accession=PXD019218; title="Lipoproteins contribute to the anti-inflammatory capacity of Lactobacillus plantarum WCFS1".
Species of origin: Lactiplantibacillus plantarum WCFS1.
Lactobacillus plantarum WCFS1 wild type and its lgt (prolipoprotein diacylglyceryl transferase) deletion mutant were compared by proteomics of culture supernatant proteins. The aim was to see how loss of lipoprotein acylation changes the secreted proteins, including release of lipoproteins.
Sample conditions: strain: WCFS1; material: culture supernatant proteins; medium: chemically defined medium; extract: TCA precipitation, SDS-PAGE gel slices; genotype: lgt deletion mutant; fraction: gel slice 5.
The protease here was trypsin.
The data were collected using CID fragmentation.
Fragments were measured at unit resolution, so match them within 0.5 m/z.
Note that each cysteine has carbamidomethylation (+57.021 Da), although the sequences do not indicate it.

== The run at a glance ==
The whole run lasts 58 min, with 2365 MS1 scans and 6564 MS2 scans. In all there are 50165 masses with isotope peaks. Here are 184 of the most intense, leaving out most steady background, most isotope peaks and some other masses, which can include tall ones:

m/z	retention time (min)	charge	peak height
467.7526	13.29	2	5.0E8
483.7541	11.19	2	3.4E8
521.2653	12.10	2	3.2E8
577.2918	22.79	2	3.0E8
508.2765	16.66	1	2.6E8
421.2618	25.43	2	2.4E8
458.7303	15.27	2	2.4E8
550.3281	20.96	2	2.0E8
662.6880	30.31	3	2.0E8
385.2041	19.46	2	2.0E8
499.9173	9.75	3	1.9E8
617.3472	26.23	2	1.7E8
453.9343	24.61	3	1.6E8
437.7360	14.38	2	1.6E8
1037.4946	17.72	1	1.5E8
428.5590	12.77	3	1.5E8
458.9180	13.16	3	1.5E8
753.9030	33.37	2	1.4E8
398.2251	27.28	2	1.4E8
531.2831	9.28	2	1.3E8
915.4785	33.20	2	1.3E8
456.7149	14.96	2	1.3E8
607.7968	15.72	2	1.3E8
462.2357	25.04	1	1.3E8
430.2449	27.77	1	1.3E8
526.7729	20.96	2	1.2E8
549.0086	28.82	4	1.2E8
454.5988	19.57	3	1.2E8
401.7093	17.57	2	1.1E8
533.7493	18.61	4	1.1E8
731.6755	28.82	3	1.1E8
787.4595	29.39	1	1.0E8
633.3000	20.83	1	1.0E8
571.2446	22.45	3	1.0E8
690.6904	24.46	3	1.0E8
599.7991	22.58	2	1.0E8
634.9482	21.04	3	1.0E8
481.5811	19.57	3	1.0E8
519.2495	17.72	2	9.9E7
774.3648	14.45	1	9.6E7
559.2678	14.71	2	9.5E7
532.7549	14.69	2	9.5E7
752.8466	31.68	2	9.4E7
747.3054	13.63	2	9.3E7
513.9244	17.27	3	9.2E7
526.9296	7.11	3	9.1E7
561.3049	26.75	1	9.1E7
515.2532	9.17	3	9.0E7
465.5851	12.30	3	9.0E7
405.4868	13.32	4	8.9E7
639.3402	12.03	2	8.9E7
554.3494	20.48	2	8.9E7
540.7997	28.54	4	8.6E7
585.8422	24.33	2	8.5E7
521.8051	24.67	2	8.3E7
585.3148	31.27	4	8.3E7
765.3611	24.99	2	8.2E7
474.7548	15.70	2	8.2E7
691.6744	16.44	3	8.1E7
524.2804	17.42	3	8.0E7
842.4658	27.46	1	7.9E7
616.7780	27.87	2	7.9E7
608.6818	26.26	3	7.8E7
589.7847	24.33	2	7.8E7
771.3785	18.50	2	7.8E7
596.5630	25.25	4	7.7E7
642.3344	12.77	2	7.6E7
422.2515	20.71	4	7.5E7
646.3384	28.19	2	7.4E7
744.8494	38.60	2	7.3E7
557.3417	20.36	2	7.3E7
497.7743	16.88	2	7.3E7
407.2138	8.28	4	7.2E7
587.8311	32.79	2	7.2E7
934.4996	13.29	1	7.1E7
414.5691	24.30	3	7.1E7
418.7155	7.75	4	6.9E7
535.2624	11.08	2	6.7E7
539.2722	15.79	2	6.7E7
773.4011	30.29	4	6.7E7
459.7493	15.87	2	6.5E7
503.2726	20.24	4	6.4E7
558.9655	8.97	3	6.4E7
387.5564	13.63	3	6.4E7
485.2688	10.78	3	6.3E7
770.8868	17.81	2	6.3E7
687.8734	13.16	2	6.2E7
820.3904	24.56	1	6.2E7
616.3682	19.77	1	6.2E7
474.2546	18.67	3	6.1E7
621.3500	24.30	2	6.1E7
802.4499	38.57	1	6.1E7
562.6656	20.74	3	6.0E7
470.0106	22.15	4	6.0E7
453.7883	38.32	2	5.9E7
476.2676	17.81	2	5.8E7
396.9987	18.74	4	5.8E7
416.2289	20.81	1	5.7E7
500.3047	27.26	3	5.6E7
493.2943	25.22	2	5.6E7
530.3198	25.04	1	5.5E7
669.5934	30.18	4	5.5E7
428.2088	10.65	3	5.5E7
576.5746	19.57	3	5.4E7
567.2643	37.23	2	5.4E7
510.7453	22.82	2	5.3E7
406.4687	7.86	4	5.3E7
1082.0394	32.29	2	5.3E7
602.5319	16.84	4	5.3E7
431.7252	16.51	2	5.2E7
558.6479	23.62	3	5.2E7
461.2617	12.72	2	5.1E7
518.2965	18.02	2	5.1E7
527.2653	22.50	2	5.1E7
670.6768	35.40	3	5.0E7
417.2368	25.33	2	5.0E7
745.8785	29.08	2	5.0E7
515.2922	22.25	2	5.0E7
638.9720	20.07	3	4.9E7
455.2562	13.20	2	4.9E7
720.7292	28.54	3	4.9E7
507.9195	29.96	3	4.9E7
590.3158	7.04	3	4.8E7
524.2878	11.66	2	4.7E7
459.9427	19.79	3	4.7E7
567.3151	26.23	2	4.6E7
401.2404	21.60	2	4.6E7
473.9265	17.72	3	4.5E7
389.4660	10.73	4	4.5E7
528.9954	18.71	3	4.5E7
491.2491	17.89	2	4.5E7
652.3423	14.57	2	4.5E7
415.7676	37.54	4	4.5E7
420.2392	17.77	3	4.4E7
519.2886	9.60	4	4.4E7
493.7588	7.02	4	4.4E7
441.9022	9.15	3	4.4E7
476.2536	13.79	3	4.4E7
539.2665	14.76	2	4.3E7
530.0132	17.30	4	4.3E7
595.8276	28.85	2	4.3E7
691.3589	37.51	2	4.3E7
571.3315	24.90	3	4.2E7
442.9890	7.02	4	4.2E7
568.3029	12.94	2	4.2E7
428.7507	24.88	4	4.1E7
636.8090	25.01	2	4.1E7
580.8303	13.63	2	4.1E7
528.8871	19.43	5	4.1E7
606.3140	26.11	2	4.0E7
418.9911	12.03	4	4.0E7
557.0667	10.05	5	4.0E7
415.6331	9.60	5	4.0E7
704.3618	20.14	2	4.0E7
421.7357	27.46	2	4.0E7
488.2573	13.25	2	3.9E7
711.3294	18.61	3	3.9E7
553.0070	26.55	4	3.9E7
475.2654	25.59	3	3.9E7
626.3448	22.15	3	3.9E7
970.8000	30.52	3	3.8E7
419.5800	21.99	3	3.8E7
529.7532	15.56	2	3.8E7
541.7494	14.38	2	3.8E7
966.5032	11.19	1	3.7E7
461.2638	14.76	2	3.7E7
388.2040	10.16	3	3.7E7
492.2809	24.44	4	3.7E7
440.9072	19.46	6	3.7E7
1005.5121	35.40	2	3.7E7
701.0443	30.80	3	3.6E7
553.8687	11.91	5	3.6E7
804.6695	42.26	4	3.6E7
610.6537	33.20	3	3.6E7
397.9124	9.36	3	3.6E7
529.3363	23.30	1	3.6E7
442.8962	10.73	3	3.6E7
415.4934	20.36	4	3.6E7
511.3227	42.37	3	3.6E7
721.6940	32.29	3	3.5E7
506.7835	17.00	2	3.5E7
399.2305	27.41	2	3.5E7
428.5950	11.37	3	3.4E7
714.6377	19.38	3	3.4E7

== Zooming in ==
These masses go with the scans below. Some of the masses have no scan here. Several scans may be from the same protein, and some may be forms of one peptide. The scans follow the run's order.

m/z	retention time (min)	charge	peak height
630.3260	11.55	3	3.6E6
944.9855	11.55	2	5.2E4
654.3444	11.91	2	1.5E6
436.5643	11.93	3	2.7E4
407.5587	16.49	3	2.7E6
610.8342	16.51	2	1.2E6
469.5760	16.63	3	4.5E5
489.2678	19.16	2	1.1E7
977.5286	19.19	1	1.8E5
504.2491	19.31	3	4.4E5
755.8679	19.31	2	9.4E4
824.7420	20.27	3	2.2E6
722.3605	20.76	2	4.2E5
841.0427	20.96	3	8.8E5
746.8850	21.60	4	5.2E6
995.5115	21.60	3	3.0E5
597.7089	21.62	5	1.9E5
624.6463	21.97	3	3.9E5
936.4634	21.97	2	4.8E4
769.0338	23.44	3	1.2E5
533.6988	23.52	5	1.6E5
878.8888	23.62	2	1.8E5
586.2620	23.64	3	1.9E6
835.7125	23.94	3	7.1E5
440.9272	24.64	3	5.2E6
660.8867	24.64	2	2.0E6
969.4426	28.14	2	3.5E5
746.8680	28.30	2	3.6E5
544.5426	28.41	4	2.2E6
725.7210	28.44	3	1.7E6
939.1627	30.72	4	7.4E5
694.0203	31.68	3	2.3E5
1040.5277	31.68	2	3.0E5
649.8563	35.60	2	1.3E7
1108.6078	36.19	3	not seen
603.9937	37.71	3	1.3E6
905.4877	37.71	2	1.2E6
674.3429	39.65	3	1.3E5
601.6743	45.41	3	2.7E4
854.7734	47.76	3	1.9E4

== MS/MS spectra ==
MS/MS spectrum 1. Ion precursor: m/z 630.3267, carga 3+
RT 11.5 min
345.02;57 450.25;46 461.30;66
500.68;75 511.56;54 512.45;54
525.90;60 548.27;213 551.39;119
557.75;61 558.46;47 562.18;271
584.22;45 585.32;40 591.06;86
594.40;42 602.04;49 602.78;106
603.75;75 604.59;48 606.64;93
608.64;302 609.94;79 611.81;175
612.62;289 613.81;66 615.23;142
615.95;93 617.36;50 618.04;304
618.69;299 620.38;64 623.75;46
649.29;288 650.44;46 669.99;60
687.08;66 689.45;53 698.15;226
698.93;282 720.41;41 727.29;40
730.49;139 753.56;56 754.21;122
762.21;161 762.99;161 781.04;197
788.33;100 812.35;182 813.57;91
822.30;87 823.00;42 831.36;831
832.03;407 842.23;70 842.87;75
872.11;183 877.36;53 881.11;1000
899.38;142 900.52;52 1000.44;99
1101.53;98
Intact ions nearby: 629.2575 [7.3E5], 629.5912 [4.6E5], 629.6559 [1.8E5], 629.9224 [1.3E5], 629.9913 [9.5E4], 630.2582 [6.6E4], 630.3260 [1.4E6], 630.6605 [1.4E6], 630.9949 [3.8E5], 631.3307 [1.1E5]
Candidates:
- KVTTSDGVTTSYTSTGKR	confident
Explained peaks: y_4 = 461.30; y_5 = 548.27; y_6 = 649.29; y_7 = 812.35; y_8 = 899.38; y_8^2 = 450.25; y_9 = 1000.44; y_9^2 = 500.68; y_10 = 1101.53; y_10^2 = 551.39; y_14^2 = 730.49; y_15^2 = 781.04; y_16^2 = 831.36; y_17^2 = 881.11; b_8 = 788.33; y_16-H2O^2 = 822.30; b_6-NH3 = 615.23; b_12-H2O^2 = 611.81; y_6+i = 650.44; y_8+i = 900.52

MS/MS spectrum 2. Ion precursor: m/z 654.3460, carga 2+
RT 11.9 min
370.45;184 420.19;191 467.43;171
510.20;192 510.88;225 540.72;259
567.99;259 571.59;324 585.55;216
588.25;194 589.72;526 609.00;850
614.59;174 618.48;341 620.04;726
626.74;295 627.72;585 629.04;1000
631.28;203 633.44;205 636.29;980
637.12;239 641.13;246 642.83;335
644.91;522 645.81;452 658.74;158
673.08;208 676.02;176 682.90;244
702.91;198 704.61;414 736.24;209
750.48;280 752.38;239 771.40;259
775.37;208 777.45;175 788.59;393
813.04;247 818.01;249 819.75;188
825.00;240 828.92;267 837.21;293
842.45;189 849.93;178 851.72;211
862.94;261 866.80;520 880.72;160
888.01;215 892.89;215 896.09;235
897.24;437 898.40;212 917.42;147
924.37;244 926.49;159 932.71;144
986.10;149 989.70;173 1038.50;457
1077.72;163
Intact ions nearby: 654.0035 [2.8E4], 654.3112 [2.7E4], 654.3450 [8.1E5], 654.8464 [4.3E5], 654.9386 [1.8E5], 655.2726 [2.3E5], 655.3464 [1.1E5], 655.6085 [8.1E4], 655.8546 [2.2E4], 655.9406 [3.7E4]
Candidates:
- GVINSSTGTATTAK	probable
Explained peaks: y_4 = 420.19; y_8 = 750.48; y_10 = 924.37; y_11 = 1038.50

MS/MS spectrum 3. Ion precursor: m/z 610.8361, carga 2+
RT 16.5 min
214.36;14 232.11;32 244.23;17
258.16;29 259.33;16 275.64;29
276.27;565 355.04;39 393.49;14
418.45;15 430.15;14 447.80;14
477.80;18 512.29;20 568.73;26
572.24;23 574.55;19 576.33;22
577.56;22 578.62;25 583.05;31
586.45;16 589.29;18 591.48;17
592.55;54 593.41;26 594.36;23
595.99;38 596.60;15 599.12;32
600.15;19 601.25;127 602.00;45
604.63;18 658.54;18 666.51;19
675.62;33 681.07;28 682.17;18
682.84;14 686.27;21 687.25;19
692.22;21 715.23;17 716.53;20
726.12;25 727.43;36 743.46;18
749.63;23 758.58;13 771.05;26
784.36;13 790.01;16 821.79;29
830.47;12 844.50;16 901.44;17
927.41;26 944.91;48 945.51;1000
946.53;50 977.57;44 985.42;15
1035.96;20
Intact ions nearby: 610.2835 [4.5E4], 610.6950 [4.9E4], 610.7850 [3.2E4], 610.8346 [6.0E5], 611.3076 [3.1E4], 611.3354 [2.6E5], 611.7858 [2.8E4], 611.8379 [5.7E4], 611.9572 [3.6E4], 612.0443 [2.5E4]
Candidates:
- SRATLTLSDTR	confident
Explained peaks: y_2 = 276.27; y_9 = 977.57; b_9 = 945.51; y_2-H2O = 258.16; b_9-H2O = 927.41; p-H2O^2 = 602.00; b_9+i = 946.53

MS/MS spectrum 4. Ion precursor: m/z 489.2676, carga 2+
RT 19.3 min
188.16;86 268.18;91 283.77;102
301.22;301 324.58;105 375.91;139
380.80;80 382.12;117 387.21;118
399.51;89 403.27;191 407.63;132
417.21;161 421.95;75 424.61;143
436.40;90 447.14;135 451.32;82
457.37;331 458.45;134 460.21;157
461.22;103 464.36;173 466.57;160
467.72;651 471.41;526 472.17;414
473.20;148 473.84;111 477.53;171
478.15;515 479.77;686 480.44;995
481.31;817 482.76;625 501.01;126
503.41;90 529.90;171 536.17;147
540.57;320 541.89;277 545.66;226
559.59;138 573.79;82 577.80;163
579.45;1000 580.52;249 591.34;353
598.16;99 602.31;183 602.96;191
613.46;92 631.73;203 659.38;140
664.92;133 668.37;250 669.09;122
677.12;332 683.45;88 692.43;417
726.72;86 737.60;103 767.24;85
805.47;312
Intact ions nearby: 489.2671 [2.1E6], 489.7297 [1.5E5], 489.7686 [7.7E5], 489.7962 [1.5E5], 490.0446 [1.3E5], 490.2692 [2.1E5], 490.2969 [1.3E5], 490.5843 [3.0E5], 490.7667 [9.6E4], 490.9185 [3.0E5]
Candidates:
- ATLTLSDTR	confident
Explained peaks: y_4 = 478.15; y_5 = 591.34; y_6 = 692.43; y_7 = 805.47; y_7^2 = 403.27; b_4 = 387.21; b_3-H2O = 268.18; p-H2O^2 = 480.44

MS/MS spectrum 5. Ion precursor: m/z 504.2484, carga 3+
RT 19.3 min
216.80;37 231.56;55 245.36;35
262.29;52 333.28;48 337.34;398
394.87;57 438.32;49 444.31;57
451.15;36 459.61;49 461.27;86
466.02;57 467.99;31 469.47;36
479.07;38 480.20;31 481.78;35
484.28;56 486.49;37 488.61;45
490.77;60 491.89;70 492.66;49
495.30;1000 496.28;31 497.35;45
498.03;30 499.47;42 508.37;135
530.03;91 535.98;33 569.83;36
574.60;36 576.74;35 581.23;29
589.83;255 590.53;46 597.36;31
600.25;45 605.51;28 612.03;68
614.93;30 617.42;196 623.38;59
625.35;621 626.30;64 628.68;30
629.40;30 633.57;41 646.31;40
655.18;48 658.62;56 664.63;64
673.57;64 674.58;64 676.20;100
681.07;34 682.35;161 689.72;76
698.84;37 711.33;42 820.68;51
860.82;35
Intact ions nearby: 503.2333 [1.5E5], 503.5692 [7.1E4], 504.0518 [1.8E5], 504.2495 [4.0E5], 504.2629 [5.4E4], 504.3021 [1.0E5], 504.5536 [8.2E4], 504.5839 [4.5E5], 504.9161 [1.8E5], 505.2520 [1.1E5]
Candidates:
- FNAYQVDPDARSK	confident
Explained peaks: y_4 = 461.27; y_6^2 = 337.34; y_9^2 = 508.37; y_10^2 = 589.83; y_11^2 = 625.35; y_12^2 = 682.35

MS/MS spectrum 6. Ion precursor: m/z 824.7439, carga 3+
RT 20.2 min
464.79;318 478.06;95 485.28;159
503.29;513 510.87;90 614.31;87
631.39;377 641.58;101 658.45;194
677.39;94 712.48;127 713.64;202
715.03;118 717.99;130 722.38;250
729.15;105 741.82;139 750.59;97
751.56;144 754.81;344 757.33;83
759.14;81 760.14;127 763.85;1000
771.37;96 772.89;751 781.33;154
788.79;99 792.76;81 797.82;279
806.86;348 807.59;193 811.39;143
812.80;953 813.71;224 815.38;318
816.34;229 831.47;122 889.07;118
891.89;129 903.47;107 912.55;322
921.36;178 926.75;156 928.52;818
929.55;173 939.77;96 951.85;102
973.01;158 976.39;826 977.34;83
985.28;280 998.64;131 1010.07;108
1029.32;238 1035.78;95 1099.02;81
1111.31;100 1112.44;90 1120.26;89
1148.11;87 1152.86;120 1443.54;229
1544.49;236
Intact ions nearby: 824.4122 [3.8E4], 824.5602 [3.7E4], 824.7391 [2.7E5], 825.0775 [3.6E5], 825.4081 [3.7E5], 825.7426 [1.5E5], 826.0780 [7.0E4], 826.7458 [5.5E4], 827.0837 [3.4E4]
Candidates:
- TGLLTGCHSATDTQTPTVQPATSK	probable
Explained peaks: y_5 = 503.29; y_6 = 631.39; y_8 = 831.47; y_9 = 928.52; y_10 = 1029.32; b_13^2 = 658.45; b_14 = 1443.54; b_14^2 = 722.38; b_15 = 1544.49; b_15^2 = 772.89; b_18^2 = 921.36; b_22^2 = 1120.26; y_5-H2O = 485.28; y_6-NH3 = 614.31; b_15-H2O^2 = 763.85; b_18-H2O^2 = 912.55; b_19-H2O^2 = 976.39; y_9+i = 929.55

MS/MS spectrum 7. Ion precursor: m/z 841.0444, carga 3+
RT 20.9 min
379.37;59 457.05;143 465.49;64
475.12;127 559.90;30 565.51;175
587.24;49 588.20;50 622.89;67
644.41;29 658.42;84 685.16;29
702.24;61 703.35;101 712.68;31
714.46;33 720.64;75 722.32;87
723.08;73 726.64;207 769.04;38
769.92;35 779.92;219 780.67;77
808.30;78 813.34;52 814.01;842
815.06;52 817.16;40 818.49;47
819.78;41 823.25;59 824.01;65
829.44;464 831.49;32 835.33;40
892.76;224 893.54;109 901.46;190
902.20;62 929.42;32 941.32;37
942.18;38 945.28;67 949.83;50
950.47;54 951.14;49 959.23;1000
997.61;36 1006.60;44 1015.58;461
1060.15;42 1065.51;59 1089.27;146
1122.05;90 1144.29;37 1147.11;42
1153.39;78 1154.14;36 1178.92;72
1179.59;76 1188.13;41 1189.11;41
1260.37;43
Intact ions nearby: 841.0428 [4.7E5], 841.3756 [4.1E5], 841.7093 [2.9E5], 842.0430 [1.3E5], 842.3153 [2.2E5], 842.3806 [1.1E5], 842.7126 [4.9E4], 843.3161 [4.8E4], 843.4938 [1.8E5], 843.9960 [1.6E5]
Candidates:
- QSEM[+15.9949]LDQDDQADAEGDRLNLNK	confident
Explained peaks: y_8 = 929.42; y_10^2 = 565.51; y_11^2 = 622.89; y_12^2 = 658.42; y_13^2 = 722.32; y_14^2 = 779.92; y_16^2 = 901.46; y_17^2 = 959.23; y_18^2 = 1015.58; y_19^2 = 1089.27; y_19^3 = 726.64; b_4-NH3 = 475.12; b_5-H2O = 587.24; b_5-NH3 = 588.20; b_6-H2O = 702.24; b_6-NH3 = 703.35; b_20-H2O^2 = 1122.05; y_16-H2O^2 or y_16-NH3^2 = 892.76

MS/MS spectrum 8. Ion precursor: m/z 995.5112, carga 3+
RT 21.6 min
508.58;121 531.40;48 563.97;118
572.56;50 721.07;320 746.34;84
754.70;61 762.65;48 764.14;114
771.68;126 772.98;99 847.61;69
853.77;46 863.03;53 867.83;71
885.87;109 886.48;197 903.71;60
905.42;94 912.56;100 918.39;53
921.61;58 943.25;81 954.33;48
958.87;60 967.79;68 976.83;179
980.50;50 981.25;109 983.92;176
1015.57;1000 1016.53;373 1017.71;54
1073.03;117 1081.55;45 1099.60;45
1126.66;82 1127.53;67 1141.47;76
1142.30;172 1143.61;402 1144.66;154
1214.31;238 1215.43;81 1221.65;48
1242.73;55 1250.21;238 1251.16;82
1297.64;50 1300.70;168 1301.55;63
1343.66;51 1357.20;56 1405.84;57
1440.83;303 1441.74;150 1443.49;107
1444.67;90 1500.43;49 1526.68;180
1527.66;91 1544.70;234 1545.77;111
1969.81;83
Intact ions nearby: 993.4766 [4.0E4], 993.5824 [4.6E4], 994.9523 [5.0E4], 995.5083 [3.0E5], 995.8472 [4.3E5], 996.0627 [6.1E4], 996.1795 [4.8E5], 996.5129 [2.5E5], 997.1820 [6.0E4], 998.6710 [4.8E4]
Against scan 6, the neutral mass is about 512.30 Da heavier. Shared peaks include that scan's b_14, b_15, b_15^2 and b_18^2. Moved by the same mass: that scan's y_5 to 1015.57 (y_10 here), y_6 to 1143.61 (y_11 here), y_8 to 1343.66 (y_13 here), y_9 to 1440.83 (y_14 here).
Candidates:
- TGLLTGCHSATDTQTPTVQPATSKVSAVR	confident
Explained peaks: y_5 = 531.40; y_7 = 746.34; y_8 = 847.61; y_9 = 918.39; y_10 = 1015.57; y_11 = 1143.61; y_11^2 = 572.56; y_12 = 1242.73; y_13 = 1343.66; y_14 = 1440.83; y_14^2 = 721.07; y_15^2 = 771.68; y_17^2 = 886.48; y_21^2 = 1073.03; y_22^2 = 1141.47; y_23^2 = 1221.65; y_24^2 = 1250.21; y_25^2 = 1300.70; y_26^2 = 1357.20; y_26^3 = 905.42; b_11 = 1099.60; b_14 = 1443.49; b_15 = 1544.70; b_15^2 = 772.98; b_18^2 = 921.61; b_19 = 1969.81; b_28^2 = 1405.84; y_11-NH3 = 1126.66; y_15-H2O^2 = 762.65; b_10-H2O = 980.50; b_11-H2O = 1081.55; b_13-H2O = 1297.64; b_15-H2O = 1526.68; b_17-H2O^2 = 863.03; b_18-H2O^2 = 912.56; y_10^2 or y_15-H2O^3 = 508.58; y_18^2 or y_27^3 = 943.25; y_10+i = 1016.53; y_11-NH3+i = 1127.53; y_11+i = 1144.66; y_14+i = 1441.74; b_14+i = 1444.67; b_15-H2O+i = 1527.66; b_15+i = 1545.77

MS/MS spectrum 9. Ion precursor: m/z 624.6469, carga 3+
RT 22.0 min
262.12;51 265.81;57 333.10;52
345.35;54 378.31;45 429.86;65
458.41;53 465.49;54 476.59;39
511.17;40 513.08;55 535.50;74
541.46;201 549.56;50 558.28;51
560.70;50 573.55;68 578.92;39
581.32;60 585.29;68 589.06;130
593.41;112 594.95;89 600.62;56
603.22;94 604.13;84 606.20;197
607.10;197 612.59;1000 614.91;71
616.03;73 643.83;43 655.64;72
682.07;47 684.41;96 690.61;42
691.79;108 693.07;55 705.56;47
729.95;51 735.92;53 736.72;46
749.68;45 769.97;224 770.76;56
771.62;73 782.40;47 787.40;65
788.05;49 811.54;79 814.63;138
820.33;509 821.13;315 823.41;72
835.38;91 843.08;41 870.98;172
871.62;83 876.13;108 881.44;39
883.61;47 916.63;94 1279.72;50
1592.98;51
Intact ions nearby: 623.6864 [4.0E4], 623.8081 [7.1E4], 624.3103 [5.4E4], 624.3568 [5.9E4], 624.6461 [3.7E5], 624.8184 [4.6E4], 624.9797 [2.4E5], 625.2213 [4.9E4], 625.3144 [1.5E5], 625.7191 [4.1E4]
Candidates:
- MTTGATSVELGHGGPDITK	confident
Explained peaks: y_9 = 881.44; y_13^2 = 655.64; y_16^2 = 769.97; y_17^2 = 820.33; y_18^2 = 870.98; b_12^2 = 593.41; y_4-H2O = 458.41; y_17-H2O^3 = 541.46; y_12-H2O^2 or y_12-NH3^2 = 603.22

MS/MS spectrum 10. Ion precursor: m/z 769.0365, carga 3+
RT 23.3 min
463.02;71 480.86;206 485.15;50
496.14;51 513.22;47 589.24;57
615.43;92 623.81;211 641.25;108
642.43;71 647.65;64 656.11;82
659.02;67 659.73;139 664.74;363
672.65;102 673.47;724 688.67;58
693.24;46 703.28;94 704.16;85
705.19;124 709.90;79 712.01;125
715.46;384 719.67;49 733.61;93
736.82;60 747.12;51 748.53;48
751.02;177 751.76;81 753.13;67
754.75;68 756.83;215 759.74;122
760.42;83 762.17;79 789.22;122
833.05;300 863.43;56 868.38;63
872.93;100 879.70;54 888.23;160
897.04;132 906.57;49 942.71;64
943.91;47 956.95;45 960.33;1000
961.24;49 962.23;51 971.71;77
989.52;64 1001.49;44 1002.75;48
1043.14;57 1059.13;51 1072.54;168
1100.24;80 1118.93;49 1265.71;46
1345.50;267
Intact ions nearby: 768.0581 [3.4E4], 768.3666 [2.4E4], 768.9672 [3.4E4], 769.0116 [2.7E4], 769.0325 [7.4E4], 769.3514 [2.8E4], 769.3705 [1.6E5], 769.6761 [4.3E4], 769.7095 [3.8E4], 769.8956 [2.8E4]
Candidates:
- DPNWQPEHNQVPTTTNDALK	confident
Explained peaks: y_8 = 863.43; y_9 = 960.33; y_9^2 = 480.86; y_15^2 = 833.05; y_16^2 = 897.04; b_4 = 513.22; b_5 = 641.25; b_10^2 = 623.81; b_11 = 1345.50; b_11^2 = 673.47; b_4-NH3 = 496.14; b_11-H2O^2 or b_11-NH3^2 = 664.74; y_9+i = 961.24

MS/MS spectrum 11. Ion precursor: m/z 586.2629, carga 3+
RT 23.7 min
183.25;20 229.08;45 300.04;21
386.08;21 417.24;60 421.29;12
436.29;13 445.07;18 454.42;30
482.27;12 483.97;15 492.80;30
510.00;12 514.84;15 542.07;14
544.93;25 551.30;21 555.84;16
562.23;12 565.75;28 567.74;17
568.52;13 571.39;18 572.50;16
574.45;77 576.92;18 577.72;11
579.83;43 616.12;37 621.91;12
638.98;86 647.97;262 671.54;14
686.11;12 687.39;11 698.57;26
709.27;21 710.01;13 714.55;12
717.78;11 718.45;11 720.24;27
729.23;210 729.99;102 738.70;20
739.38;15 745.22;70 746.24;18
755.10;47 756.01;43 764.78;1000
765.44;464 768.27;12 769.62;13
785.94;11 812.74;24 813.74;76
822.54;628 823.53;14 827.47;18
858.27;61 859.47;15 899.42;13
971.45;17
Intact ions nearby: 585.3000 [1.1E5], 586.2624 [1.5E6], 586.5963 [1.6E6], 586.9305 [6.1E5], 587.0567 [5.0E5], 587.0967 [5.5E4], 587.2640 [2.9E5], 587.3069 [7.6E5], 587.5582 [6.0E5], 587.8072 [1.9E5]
Candidates:
- IDAYEGHILETEHDD	confident
Explained peaks: y_3 = 386.08; y_5 = 616.12; y_6 = 745.22; y_7 = 858.27; y_11^2 = 647.97; y_12^2 = 729.23; y_13^2 = 764.78; y_14^2 = 822.54; b_2 = 229.08; b_3 = 300.04; b_13^2 = 755.10; y_11-H2O^2 = 638.98; y_12-H2O^2 = 720.24; y_6+i = 746.24; y_7+i = 859.47

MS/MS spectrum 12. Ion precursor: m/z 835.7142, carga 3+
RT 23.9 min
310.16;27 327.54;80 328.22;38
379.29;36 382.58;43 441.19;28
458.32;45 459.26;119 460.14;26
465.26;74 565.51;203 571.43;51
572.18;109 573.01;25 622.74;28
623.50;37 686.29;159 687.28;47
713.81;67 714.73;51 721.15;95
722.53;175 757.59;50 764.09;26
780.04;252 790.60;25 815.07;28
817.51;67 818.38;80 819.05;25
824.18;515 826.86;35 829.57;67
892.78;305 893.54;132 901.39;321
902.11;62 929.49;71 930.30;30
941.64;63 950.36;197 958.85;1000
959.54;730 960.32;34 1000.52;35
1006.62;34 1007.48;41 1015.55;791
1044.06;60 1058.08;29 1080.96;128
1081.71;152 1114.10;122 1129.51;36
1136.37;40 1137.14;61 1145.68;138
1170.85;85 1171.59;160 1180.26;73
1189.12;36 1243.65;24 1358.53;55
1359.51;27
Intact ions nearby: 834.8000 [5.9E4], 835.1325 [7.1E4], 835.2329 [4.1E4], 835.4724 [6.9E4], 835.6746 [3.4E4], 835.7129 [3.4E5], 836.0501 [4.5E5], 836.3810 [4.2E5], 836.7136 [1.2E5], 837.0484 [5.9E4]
Compared with scan 7, the neutral mass is about 15.99 Da lighter. Shared peaks include scan 7's y_8, y_10^2, y_13^2, y_16^2, y_17^2 and y_18^2. Moved by the same mass, divided by the ion's charge: scan 7's y_19^2 to 1080.96, y_19^3 to 721.15.
Candidates:
- QSEMLDQDDQADAEGDRLNLNK	confident
Explained peaks: y_6 = 757.59; y_6^2 = 379.29; y_8 = 929.49; y_10 = 1129.51; y_10^2 = 565.51; y_13^2 = 722.53; y_16^2 = 901.39; y_17^2 = 958.85; y_18^2 = 1015.55; y_19^2 = 1080.96; y_19^3 = 721.15; y_20^2 = 1145.68; y_21^2 = 1189.12; b_15^2 = 817.51; b_4-NH3 = 459.26; b_5-NH3 = 572.18; b_6-H2O = 686.29; b_12-H2O = 1358.53; b_20-H2O^2 = 1114.10; y_14^2 or b_14-H2O^2 = 780.04; y_17-H2O^2 or y_17-NH3^2 = 950.36; b_4-NH3+i = 460.14; b_5-NH3+i = 573.01

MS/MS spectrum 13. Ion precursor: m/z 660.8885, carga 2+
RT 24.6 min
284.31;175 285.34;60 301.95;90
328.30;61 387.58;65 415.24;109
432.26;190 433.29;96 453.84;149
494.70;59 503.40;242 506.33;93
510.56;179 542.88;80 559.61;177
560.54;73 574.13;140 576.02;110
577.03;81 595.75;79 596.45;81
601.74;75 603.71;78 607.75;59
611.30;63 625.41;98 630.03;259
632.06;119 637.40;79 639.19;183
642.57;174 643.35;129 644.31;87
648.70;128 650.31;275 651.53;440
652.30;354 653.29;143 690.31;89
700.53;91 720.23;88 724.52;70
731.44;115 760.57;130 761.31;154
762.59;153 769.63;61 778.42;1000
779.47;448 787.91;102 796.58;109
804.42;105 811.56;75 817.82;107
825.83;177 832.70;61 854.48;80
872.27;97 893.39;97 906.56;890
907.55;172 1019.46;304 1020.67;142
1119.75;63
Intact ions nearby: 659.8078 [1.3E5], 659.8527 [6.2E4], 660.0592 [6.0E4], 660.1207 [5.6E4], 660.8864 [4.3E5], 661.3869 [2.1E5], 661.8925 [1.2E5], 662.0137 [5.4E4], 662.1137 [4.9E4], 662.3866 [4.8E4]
Candidates:
- TTVIKQFAGISR	confident
Explained peaks: y_4 = 432.26; y_5 = 503.40; y_6 = 650.31; y_7 = 778.42; y_8 = 906.56; y_8^2 = 453.84; y_9 = 1019.46; y_9^2 = 510.56; b_4 = 415.24; p-H2O^2 = 651.53; y_7+i = 779.47; y_8+i = 907.55

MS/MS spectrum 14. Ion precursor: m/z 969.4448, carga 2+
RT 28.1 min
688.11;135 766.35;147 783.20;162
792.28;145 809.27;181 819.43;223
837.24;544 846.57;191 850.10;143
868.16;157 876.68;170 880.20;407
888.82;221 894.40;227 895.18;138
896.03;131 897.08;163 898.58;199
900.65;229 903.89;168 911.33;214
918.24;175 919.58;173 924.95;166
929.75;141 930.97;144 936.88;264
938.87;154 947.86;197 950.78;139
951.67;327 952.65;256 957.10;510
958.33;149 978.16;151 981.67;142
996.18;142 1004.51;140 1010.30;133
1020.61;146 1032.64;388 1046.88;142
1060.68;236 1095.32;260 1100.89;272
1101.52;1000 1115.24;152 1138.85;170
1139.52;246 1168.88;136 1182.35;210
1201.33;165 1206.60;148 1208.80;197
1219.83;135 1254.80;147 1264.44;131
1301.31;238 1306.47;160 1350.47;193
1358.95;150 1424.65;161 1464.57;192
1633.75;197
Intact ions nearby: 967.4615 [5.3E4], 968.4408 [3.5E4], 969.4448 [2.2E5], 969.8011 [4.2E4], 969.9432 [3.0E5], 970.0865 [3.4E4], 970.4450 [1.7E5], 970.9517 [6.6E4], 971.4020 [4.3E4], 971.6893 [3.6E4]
Candidates:
- SGETVYSLPNDNAADVTAN	probable
Explained peaks: y_10 = 1004.51; y_11 = 1101.52; y_14 = 1464.57; b_8 = 837.24; b_16 = 1633.75; b_8-H2O = 819.43; a_8 = 809.27

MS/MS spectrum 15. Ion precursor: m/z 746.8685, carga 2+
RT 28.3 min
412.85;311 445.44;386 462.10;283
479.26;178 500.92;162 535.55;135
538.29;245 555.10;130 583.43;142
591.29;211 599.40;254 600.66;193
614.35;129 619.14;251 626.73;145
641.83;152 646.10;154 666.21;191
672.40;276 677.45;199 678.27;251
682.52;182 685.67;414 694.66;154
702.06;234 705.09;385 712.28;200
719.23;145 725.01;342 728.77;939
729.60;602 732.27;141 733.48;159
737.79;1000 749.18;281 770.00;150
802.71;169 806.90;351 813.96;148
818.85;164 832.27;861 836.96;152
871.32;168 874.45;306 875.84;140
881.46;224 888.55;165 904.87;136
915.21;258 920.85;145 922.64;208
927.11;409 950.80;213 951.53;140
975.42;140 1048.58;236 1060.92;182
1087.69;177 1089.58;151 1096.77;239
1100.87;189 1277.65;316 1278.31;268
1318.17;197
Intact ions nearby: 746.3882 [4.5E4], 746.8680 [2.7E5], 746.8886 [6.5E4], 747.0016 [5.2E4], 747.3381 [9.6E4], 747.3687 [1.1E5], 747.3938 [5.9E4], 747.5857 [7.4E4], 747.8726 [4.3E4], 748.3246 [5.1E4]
Candidates:
- NTSAAQEISELSSR	confident
Explained peaks: y_4 = 462.10; y_5 = 591.29; y_6 = 678.27; y_9 = 1048.58; y_12 = 1277.65; b_6-H2O = 555.10; p-H2O^2 = 737.79

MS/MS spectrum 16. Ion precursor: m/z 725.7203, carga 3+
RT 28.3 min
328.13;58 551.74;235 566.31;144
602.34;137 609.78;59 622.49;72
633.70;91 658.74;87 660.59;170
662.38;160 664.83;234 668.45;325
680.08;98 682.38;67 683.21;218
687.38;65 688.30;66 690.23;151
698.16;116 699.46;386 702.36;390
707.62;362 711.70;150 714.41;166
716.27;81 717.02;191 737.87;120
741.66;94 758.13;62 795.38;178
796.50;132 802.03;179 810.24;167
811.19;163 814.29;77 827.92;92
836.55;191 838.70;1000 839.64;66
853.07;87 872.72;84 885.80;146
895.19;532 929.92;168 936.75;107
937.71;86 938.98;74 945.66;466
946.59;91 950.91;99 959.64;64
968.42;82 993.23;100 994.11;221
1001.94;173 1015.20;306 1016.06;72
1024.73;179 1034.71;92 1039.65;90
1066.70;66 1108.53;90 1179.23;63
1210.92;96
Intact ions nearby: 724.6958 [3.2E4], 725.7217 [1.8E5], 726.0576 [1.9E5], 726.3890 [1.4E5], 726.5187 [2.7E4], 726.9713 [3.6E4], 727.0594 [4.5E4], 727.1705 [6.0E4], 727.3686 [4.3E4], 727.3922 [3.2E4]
Candidates:
- ATLTLSDTRATFTIDHNVAK	confident
Explained peaks: y_6 = 683.21; y_15^2 = 838.70; y_16^2 = 895.19; y_17^2 = 945.66; y_18^2 = 1001.94; y_18^3 = 668.45; b_7 = 702.36; b_9 = 959.64; b_11^2 = 566.31; b_13^2 = 690.23; b_17^2 = 929.92; b_19^2 = 1015.20; y_13^2 or b_14-H2O^2 = 737.87; y_14^2 or b_15-H2O^2 = 795.38

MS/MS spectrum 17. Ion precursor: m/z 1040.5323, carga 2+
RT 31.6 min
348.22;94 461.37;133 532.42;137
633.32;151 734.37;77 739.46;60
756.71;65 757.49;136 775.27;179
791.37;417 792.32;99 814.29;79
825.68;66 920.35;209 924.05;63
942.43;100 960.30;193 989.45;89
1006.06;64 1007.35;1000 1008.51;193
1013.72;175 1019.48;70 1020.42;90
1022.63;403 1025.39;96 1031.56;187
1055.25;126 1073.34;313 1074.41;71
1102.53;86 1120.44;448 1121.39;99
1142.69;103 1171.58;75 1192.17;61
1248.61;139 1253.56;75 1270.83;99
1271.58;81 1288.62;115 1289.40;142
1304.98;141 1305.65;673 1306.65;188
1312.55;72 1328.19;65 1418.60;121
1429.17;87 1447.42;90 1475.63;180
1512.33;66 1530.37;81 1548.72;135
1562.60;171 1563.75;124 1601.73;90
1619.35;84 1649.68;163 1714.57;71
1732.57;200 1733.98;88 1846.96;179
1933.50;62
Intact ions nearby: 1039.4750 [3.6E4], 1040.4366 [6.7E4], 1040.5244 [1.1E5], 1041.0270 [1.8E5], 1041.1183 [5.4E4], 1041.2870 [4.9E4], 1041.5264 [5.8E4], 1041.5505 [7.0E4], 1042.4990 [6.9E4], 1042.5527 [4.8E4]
Candidates:
- TTDLSSGLGQISEGTTALNSK	confident
Explained peaks: y_3 = 348.22; y_4 = 461.37; y_5 = 532.42; y_6 = 633.32; y_7 = 734.37; y_8 = 791.37; y_9 = 920.35; y_10 = 1007.35; y_11 = 1120.44; y_12 = 1248.61; y_13 = 1305.65; y_14 = 1418.60; y_15 = 1475.63; y_16 = 1562.60; y_17 = 1649.68; y_17^2 = 825.68; b_8 = 775.27; b_10 = 960.30; b_11 = 1073.34; b_13 = 1289.40; b_15 = 1447.42; b_16 = 1548.72; b_18 = 1732.57; b_19 = 1846.96; y_10-H2O = 989.45; y_11-H2O = 1102.53; b_9-H2O = 814.29; b_10-H2O = 942.43; b_17-H2O = 1601.73; b_18-H2O = 1714.57; p-H2O^2 = 1031.56; y_8+i = 792.32; y_10+i = 1008.51; b_11+i = 1074.41; y_11+i = 1121.39; y_13+i = 1306.65; y_16+i = 1563.75

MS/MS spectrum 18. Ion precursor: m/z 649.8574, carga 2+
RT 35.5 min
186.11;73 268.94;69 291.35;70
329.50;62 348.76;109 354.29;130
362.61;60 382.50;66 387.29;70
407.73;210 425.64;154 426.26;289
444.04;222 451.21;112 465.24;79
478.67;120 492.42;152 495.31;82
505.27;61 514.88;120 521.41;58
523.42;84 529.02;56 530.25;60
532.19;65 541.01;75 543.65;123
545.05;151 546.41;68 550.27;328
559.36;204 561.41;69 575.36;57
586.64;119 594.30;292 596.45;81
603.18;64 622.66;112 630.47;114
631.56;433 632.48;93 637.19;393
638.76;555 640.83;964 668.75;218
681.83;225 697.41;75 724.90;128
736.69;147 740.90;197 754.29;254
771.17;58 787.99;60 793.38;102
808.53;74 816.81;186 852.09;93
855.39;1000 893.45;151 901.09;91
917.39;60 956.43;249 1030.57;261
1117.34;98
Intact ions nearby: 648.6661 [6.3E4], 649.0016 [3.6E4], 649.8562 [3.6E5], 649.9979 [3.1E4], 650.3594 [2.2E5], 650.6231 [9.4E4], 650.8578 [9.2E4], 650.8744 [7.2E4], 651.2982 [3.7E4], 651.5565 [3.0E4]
Candidates:
- AGTLTPTFKLSY	likely
Explained peaks: y_2 = 268.94; y_7 = 855.39; y_8 = 956.43; y_8^2 = 478.67; b_5 = 444.04; b_9 = 917.39; b_10 = 1030.57; b_11^2 = 559.36; b_5-H2O = 426.26; p-H2O^2 = 640.83

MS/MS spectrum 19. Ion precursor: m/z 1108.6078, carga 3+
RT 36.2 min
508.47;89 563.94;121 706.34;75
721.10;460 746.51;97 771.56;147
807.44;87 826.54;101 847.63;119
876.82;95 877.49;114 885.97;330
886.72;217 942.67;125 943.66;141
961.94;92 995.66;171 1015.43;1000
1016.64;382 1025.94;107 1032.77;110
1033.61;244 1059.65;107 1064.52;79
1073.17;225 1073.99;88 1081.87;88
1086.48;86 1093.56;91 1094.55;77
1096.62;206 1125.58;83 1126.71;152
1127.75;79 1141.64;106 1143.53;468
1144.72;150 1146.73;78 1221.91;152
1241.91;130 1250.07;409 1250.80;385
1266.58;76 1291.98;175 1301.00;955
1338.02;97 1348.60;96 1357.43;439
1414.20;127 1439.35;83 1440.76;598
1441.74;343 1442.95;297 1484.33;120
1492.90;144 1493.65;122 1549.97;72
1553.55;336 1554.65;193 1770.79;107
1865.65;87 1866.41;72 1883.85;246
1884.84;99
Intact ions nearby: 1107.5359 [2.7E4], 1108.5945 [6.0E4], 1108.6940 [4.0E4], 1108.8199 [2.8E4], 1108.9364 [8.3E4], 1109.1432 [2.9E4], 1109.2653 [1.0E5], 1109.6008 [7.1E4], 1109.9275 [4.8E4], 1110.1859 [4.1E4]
Against scan 8, this peptide measures about 339.29 Da heavier. Recurring here: scan 8's y_14^2, y_15^2, y_21^2, y_22^2, y_23^2, y_24^2, y_25^2 and y_26^2. Moved by the same mass: scan 8's b_15 to 1883.85 (b_18 here).
Candidates:
- LLLTGLLTGCHSATDTQTPTVQPATSKVSAVR	confident
Explained peaks: y_10 = 1015.43; y_10^2 = 508.47; y_11 = 1143.53; y_14 = 1440.76; y_14^2 = 721.10; y_15^2 = 771.56; y_17 = 1770.79; y_17^2 = 885.97; y_18^2 = 943.66; y_21^2 = 1073.17; y_22^2 = 1141.64; y_23^2 = 1221.91; y_24^2 = 1250.07; y_25^2 = 1301.00; y_26^2 = 1357.43; y_27^2 = 1414.20; y_28^3 = 961.94; y_29^2 = 1492.90; y_29^3 = 995.66; b_12 = 1266.58; b_15 = 1553.55; b_18 = 1883.85; y_11-H2O = 1125.58; y_16-H2O^2 = 826.54; b_7-H2O = 706.34; b_8-H2O = 807.44; b_22-NH3^2 = 1146.73; y_26-NH3^2 or y_26-H2O^2 = 1348.60; y_11+i = 1144.72; y_14+i = 1441.74; b_15+i = 1554.65; b_18+i = 1884.84

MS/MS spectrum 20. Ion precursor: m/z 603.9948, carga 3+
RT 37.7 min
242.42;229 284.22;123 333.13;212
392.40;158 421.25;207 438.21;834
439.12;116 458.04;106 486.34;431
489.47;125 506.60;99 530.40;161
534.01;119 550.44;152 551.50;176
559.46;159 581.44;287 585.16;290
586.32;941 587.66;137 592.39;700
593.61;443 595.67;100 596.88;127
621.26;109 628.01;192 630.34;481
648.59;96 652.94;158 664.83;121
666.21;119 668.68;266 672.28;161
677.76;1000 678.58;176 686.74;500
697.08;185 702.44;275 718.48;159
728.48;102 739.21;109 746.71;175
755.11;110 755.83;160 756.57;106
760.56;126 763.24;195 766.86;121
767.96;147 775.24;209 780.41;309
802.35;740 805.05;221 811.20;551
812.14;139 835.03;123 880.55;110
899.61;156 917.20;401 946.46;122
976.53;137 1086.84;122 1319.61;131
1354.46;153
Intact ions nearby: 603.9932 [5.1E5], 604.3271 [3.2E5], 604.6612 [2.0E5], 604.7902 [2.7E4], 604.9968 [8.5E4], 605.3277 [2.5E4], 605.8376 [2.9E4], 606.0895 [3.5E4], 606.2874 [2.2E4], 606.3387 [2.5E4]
Candidates:
- STLSSADIAALQTIYQK	probable
Explained peaks: y_3 = 438.21; y_4 = 551.50; y_6 = 780.41; y_14^2 = 755.11; y_15^2 = 811.20; b_8 = 775.24; b_10 = 917.20; b_13^2 = 630.34; b_14^2 = 686.74; y_3-NH3 = 421.25; b_3-H2O = 284.22; b_13-H2O^2 = 621.26; b_14-H2O^2 = 677.76; y_3+i = 439.12

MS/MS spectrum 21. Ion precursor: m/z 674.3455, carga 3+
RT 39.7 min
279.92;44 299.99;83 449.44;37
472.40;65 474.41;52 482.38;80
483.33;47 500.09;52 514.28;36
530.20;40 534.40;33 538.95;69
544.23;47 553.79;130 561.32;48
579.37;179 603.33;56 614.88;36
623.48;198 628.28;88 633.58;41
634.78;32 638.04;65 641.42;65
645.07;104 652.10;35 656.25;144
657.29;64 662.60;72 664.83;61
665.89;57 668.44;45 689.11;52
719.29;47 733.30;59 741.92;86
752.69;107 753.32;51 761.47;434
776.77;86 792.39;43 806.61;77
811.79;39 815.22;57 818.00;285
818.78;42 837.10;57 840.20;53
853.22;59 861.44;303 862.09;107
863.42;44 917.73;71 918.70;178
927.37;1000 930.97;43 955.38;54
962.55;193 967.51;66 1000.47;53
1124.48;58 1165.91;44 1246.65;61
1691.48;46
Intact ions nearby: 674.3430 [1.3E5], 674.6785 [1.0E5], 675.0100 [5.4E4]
Candidates:
- PAMSLYLSTNHQVAWFR	confident
Explained peaks: y_4 = 579.37; y_6 = 806.61; y_10^2 = 623.48; y_12^2 = 761.47; y_13^2 = 818.00; y_14^2 = 861.44; y_15^2 = 927.37; y_16^2 = 962.55; b_3 = 299.99; b_7 = 776.77; b_8 = 863.42; y_4-H2O = 561.32; y_12-H2O^2 = 752.69; b_5-H2O = 482.38

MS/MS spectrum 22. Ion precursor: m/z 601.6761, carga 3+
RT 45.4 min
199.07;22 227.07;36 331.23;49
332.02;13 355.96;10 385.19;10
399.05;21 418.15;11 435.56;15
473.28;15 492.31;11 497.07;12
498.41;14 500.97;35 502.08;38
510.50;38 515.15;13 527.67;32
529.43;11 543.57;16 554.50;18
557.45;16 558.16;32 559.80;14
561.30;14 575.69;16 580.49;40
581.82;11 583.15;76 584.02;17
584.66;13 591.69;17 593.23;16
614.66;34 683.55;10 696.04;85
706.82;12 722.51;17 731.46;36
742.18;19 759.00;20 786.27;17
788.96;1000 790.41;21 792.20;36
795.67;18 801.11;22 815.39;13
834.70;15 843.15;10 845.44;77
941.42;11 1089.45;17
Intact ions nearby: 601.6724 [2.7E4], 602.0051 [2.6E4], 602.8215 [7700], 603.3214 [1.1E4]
Candidates:
- ILDAYLNEVRQDLLK	confident
Explained peaks: y_8^2 = 500.97; y_10^2 = 614.66; y_11^2 = 696.04; y_12^2 = 731.46; y_13^2 = 788.96; y_14^2 = 845.44; b_2 = 227.07; a_2 = 199.07

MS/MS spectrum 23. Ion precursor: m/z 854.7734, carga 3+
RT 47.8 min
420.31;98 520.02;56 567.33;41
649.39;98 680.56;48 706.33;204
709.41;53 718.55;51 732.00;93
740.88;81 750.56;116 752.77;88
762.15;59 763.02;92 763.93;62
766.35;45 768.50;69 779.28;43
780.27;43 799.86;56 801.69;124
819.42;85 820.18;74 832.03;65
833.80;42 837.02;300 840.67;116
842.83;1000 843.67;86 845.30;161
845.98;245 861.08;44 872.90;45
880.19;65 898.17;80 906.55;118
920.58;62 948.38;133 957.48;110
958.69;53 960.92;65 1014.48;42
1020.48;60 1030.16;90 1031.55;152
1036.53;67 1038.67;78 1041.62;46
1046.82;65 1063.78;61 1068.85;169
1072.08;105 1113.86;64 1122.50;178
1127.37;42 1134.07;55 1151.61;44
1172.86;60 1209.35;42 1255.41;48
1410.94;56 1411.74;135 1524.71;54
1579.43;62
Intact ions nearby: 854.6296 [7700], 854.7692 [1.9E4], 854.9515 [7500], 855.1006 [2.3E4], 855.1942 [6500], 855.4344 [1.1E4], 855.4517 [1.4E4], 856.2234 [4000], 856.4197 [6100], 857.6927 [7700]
Against scan 2, the neutral mass is about 1254.62 Da heavier. Shared peaks include scan 2's y_4, y_8 and y_11.
Candidates:
- STAYMITDMLKGVINSSTGTATTAK	confident
Explained peaks: y_4 = 420.31; y_7 = 649.39; y_8 = 750.56; y_11 = 1038.67; y_12 = 1151.61; y_15^2 = 718.55; y_17^2 = 840.67; b_9 = 1014.48; b_13 = 1411.74; b_13^2 = 706.33; b_14 = 1524.71; b_14^2 = 763.02; b_18^2 = 957.48; b_20^2 = 1036.53; b_21^2 = 1072.08; b_22^2 = 1122.50; y_9-H2O = 819.42; y_10-H2O = 906.55; y_11-H2O = 1020.48; y_12-H2O^2 = 567.33; y_15-H2O^2 = 709.41; y_18^2 or b_17-H2O^2 = 898.17; y_19^2 or b_18-H2O^2 = 948.38

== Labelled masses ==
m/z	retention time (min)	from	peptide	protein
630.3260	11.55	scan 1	KVTTSDGVTTSYTSTGKR	pbp1A
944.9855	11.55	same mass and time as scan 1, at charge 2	KVTTSDGVTTSYTSTGKR	pbp1A
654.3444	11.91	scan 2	GVINSSTGTATTAK	pbp1A
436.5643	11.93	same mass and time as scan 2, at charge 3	GVINSSTGTATTAK	pbp1A
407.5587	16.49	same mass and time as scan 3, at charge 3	SRATLTLSDTR	Lipoprotein (F9US19)
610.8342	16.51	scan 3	SRATLTLSDTR	Lipoprotein (F9US19)
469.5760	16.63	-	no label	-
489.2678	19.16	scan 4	ATLTLSDTR	Lipoprotein (F9US19)
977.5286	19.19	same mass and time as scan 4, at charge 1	ATLTLSDTR	Lipoprotein (F9US19)
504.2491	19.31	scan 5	FNAYQVDPDARSK	sip3
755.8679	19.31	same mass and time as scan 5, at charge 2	FNAYQVDPDARSK	sip3
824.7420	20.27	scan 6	TGLLTGCHSATDTQTPTVQPATSK	Lipoprotein (F9US19)
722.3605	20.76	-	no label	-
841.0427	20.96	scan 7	QSEM[+15.9949]LDQDDQADAEGDRLNLNK	Lipoprotein (F9UNS3)
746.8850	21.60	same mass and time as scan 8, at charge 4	TGLLTGCHSATDTQTPTVQPATSKVSAVR	Lipoprotein (F9US19)
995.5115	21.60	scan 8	TGLLTGCHSATDTQTPTVQPATSKVSAVR	Lipoprotein (F9US19)
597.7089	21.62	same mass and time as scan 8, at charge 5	TGLLTGCHSATDTQTPTVQPATSKVSAVR	Lipoprotein (F9US19)
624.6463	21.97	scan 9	MTTGATSVELGHGGPDITK	zmp3
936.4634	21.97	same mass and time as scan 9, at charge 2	MTTGATSVELGHGGPDITK	zmp3
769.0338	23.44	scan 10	DPNWQPEHNQVPTTTNDALK	Lipoprotein (F9US19)
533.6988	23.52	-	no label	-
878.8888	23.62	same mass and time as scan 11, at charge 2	IDAYEGHILETEHDD	Lipoprotein (F9UNS3)
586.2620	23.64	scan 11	IDAYEGHILETEHDD	Lipoprotein (F9UNS3)
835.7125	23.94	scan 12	QSEMLDQDDQADAEGDRLNLNK	Lipoprotein (F9UNS3)
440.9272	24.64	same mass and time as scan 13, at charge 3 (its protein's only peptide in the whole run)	TTVIKQFAGISR	Extracellular protein (F9UP93) (rests on one peptide)
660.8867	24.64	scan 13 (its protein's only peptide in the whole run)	TTVIKQFAGISR	Extracellular protein (F9UP93) (rests on one peptide)
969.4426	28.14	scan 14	SGETVYSLPNDNAADVTAN	divIC
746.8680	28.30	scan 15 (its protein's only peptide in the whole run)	NTSAAQEISELSSR	ftsL (rests on one peptide)
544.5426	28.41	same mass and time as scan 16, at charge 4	ATLTLSDTRATFTIDHNVAK	Lipoprotein (F9US19)
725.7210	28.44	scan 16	ATLTLSDTRATFTIDHNVAK	Lipoprotein (F9US19)
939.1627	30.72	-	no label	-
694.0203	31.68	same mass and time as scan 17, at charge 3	TTDLSSGLGQISEGTTALNSK	Hypothetical membrane protein (F9URZ3)
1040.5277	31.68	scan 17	TTDLSSGLGQISEGTTALNSK	Hypothetical membrane protein (F9URZ3)
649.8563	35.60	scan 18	AGTLTPTFKLSY (uncertain)	Lipoprotein (F9US19), if the peptide is right
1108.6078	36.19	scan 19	LLLTGLLTGCHSATDTQTPTVQPATSKVSAVR	Lipoprotein (F9US19)
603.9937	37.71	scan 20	STLSSADIAALQTIYQK	zmp3
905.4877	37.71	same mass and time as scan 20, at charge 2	STLSSADIAALQTIYQK	zmp3
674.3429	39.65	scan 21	PAMSLYLSTNHQVAWFR	Lipoprotein (F9US19)
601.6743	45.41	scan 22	ILDAYLNEVRQDLLK	pbp1A
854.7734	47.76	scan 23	STAYMITDMLKGVINSSTGTATTAK	pbp1A

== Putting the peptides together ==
- Scans 1, 2, 22 and 23: 4 peptides of Transpeptidase-transglycosylase (Penicillin binding protein 1A) (pbp1A, F9UPA5). These scans cover residues 294-308, 517-534 and 539-563 of its 767 residues.
- Scans 3, 4, 6, 8, 10, 16, 19 and 21: 8 peptides of Lipoprotein (lp_2934, F9US19). These scans cover residues 11-42, 58-74, 82-103 and 126-145 of its 157 residues. Scan 18 may belong here too.
- Scans 7, 11 and 12: 2 peptides of Lipoprotein (lp_1539, F9UNS3). These scans cover residues 110-131 and 180-194 of its 194 residues.
- Scans 9 and 20: 2 peptides of Extracellular zinc metalloproteinase, M10 family (zmp3, F9USB9). These scans cover residues 172-190 and 248-264 of its 266 residues.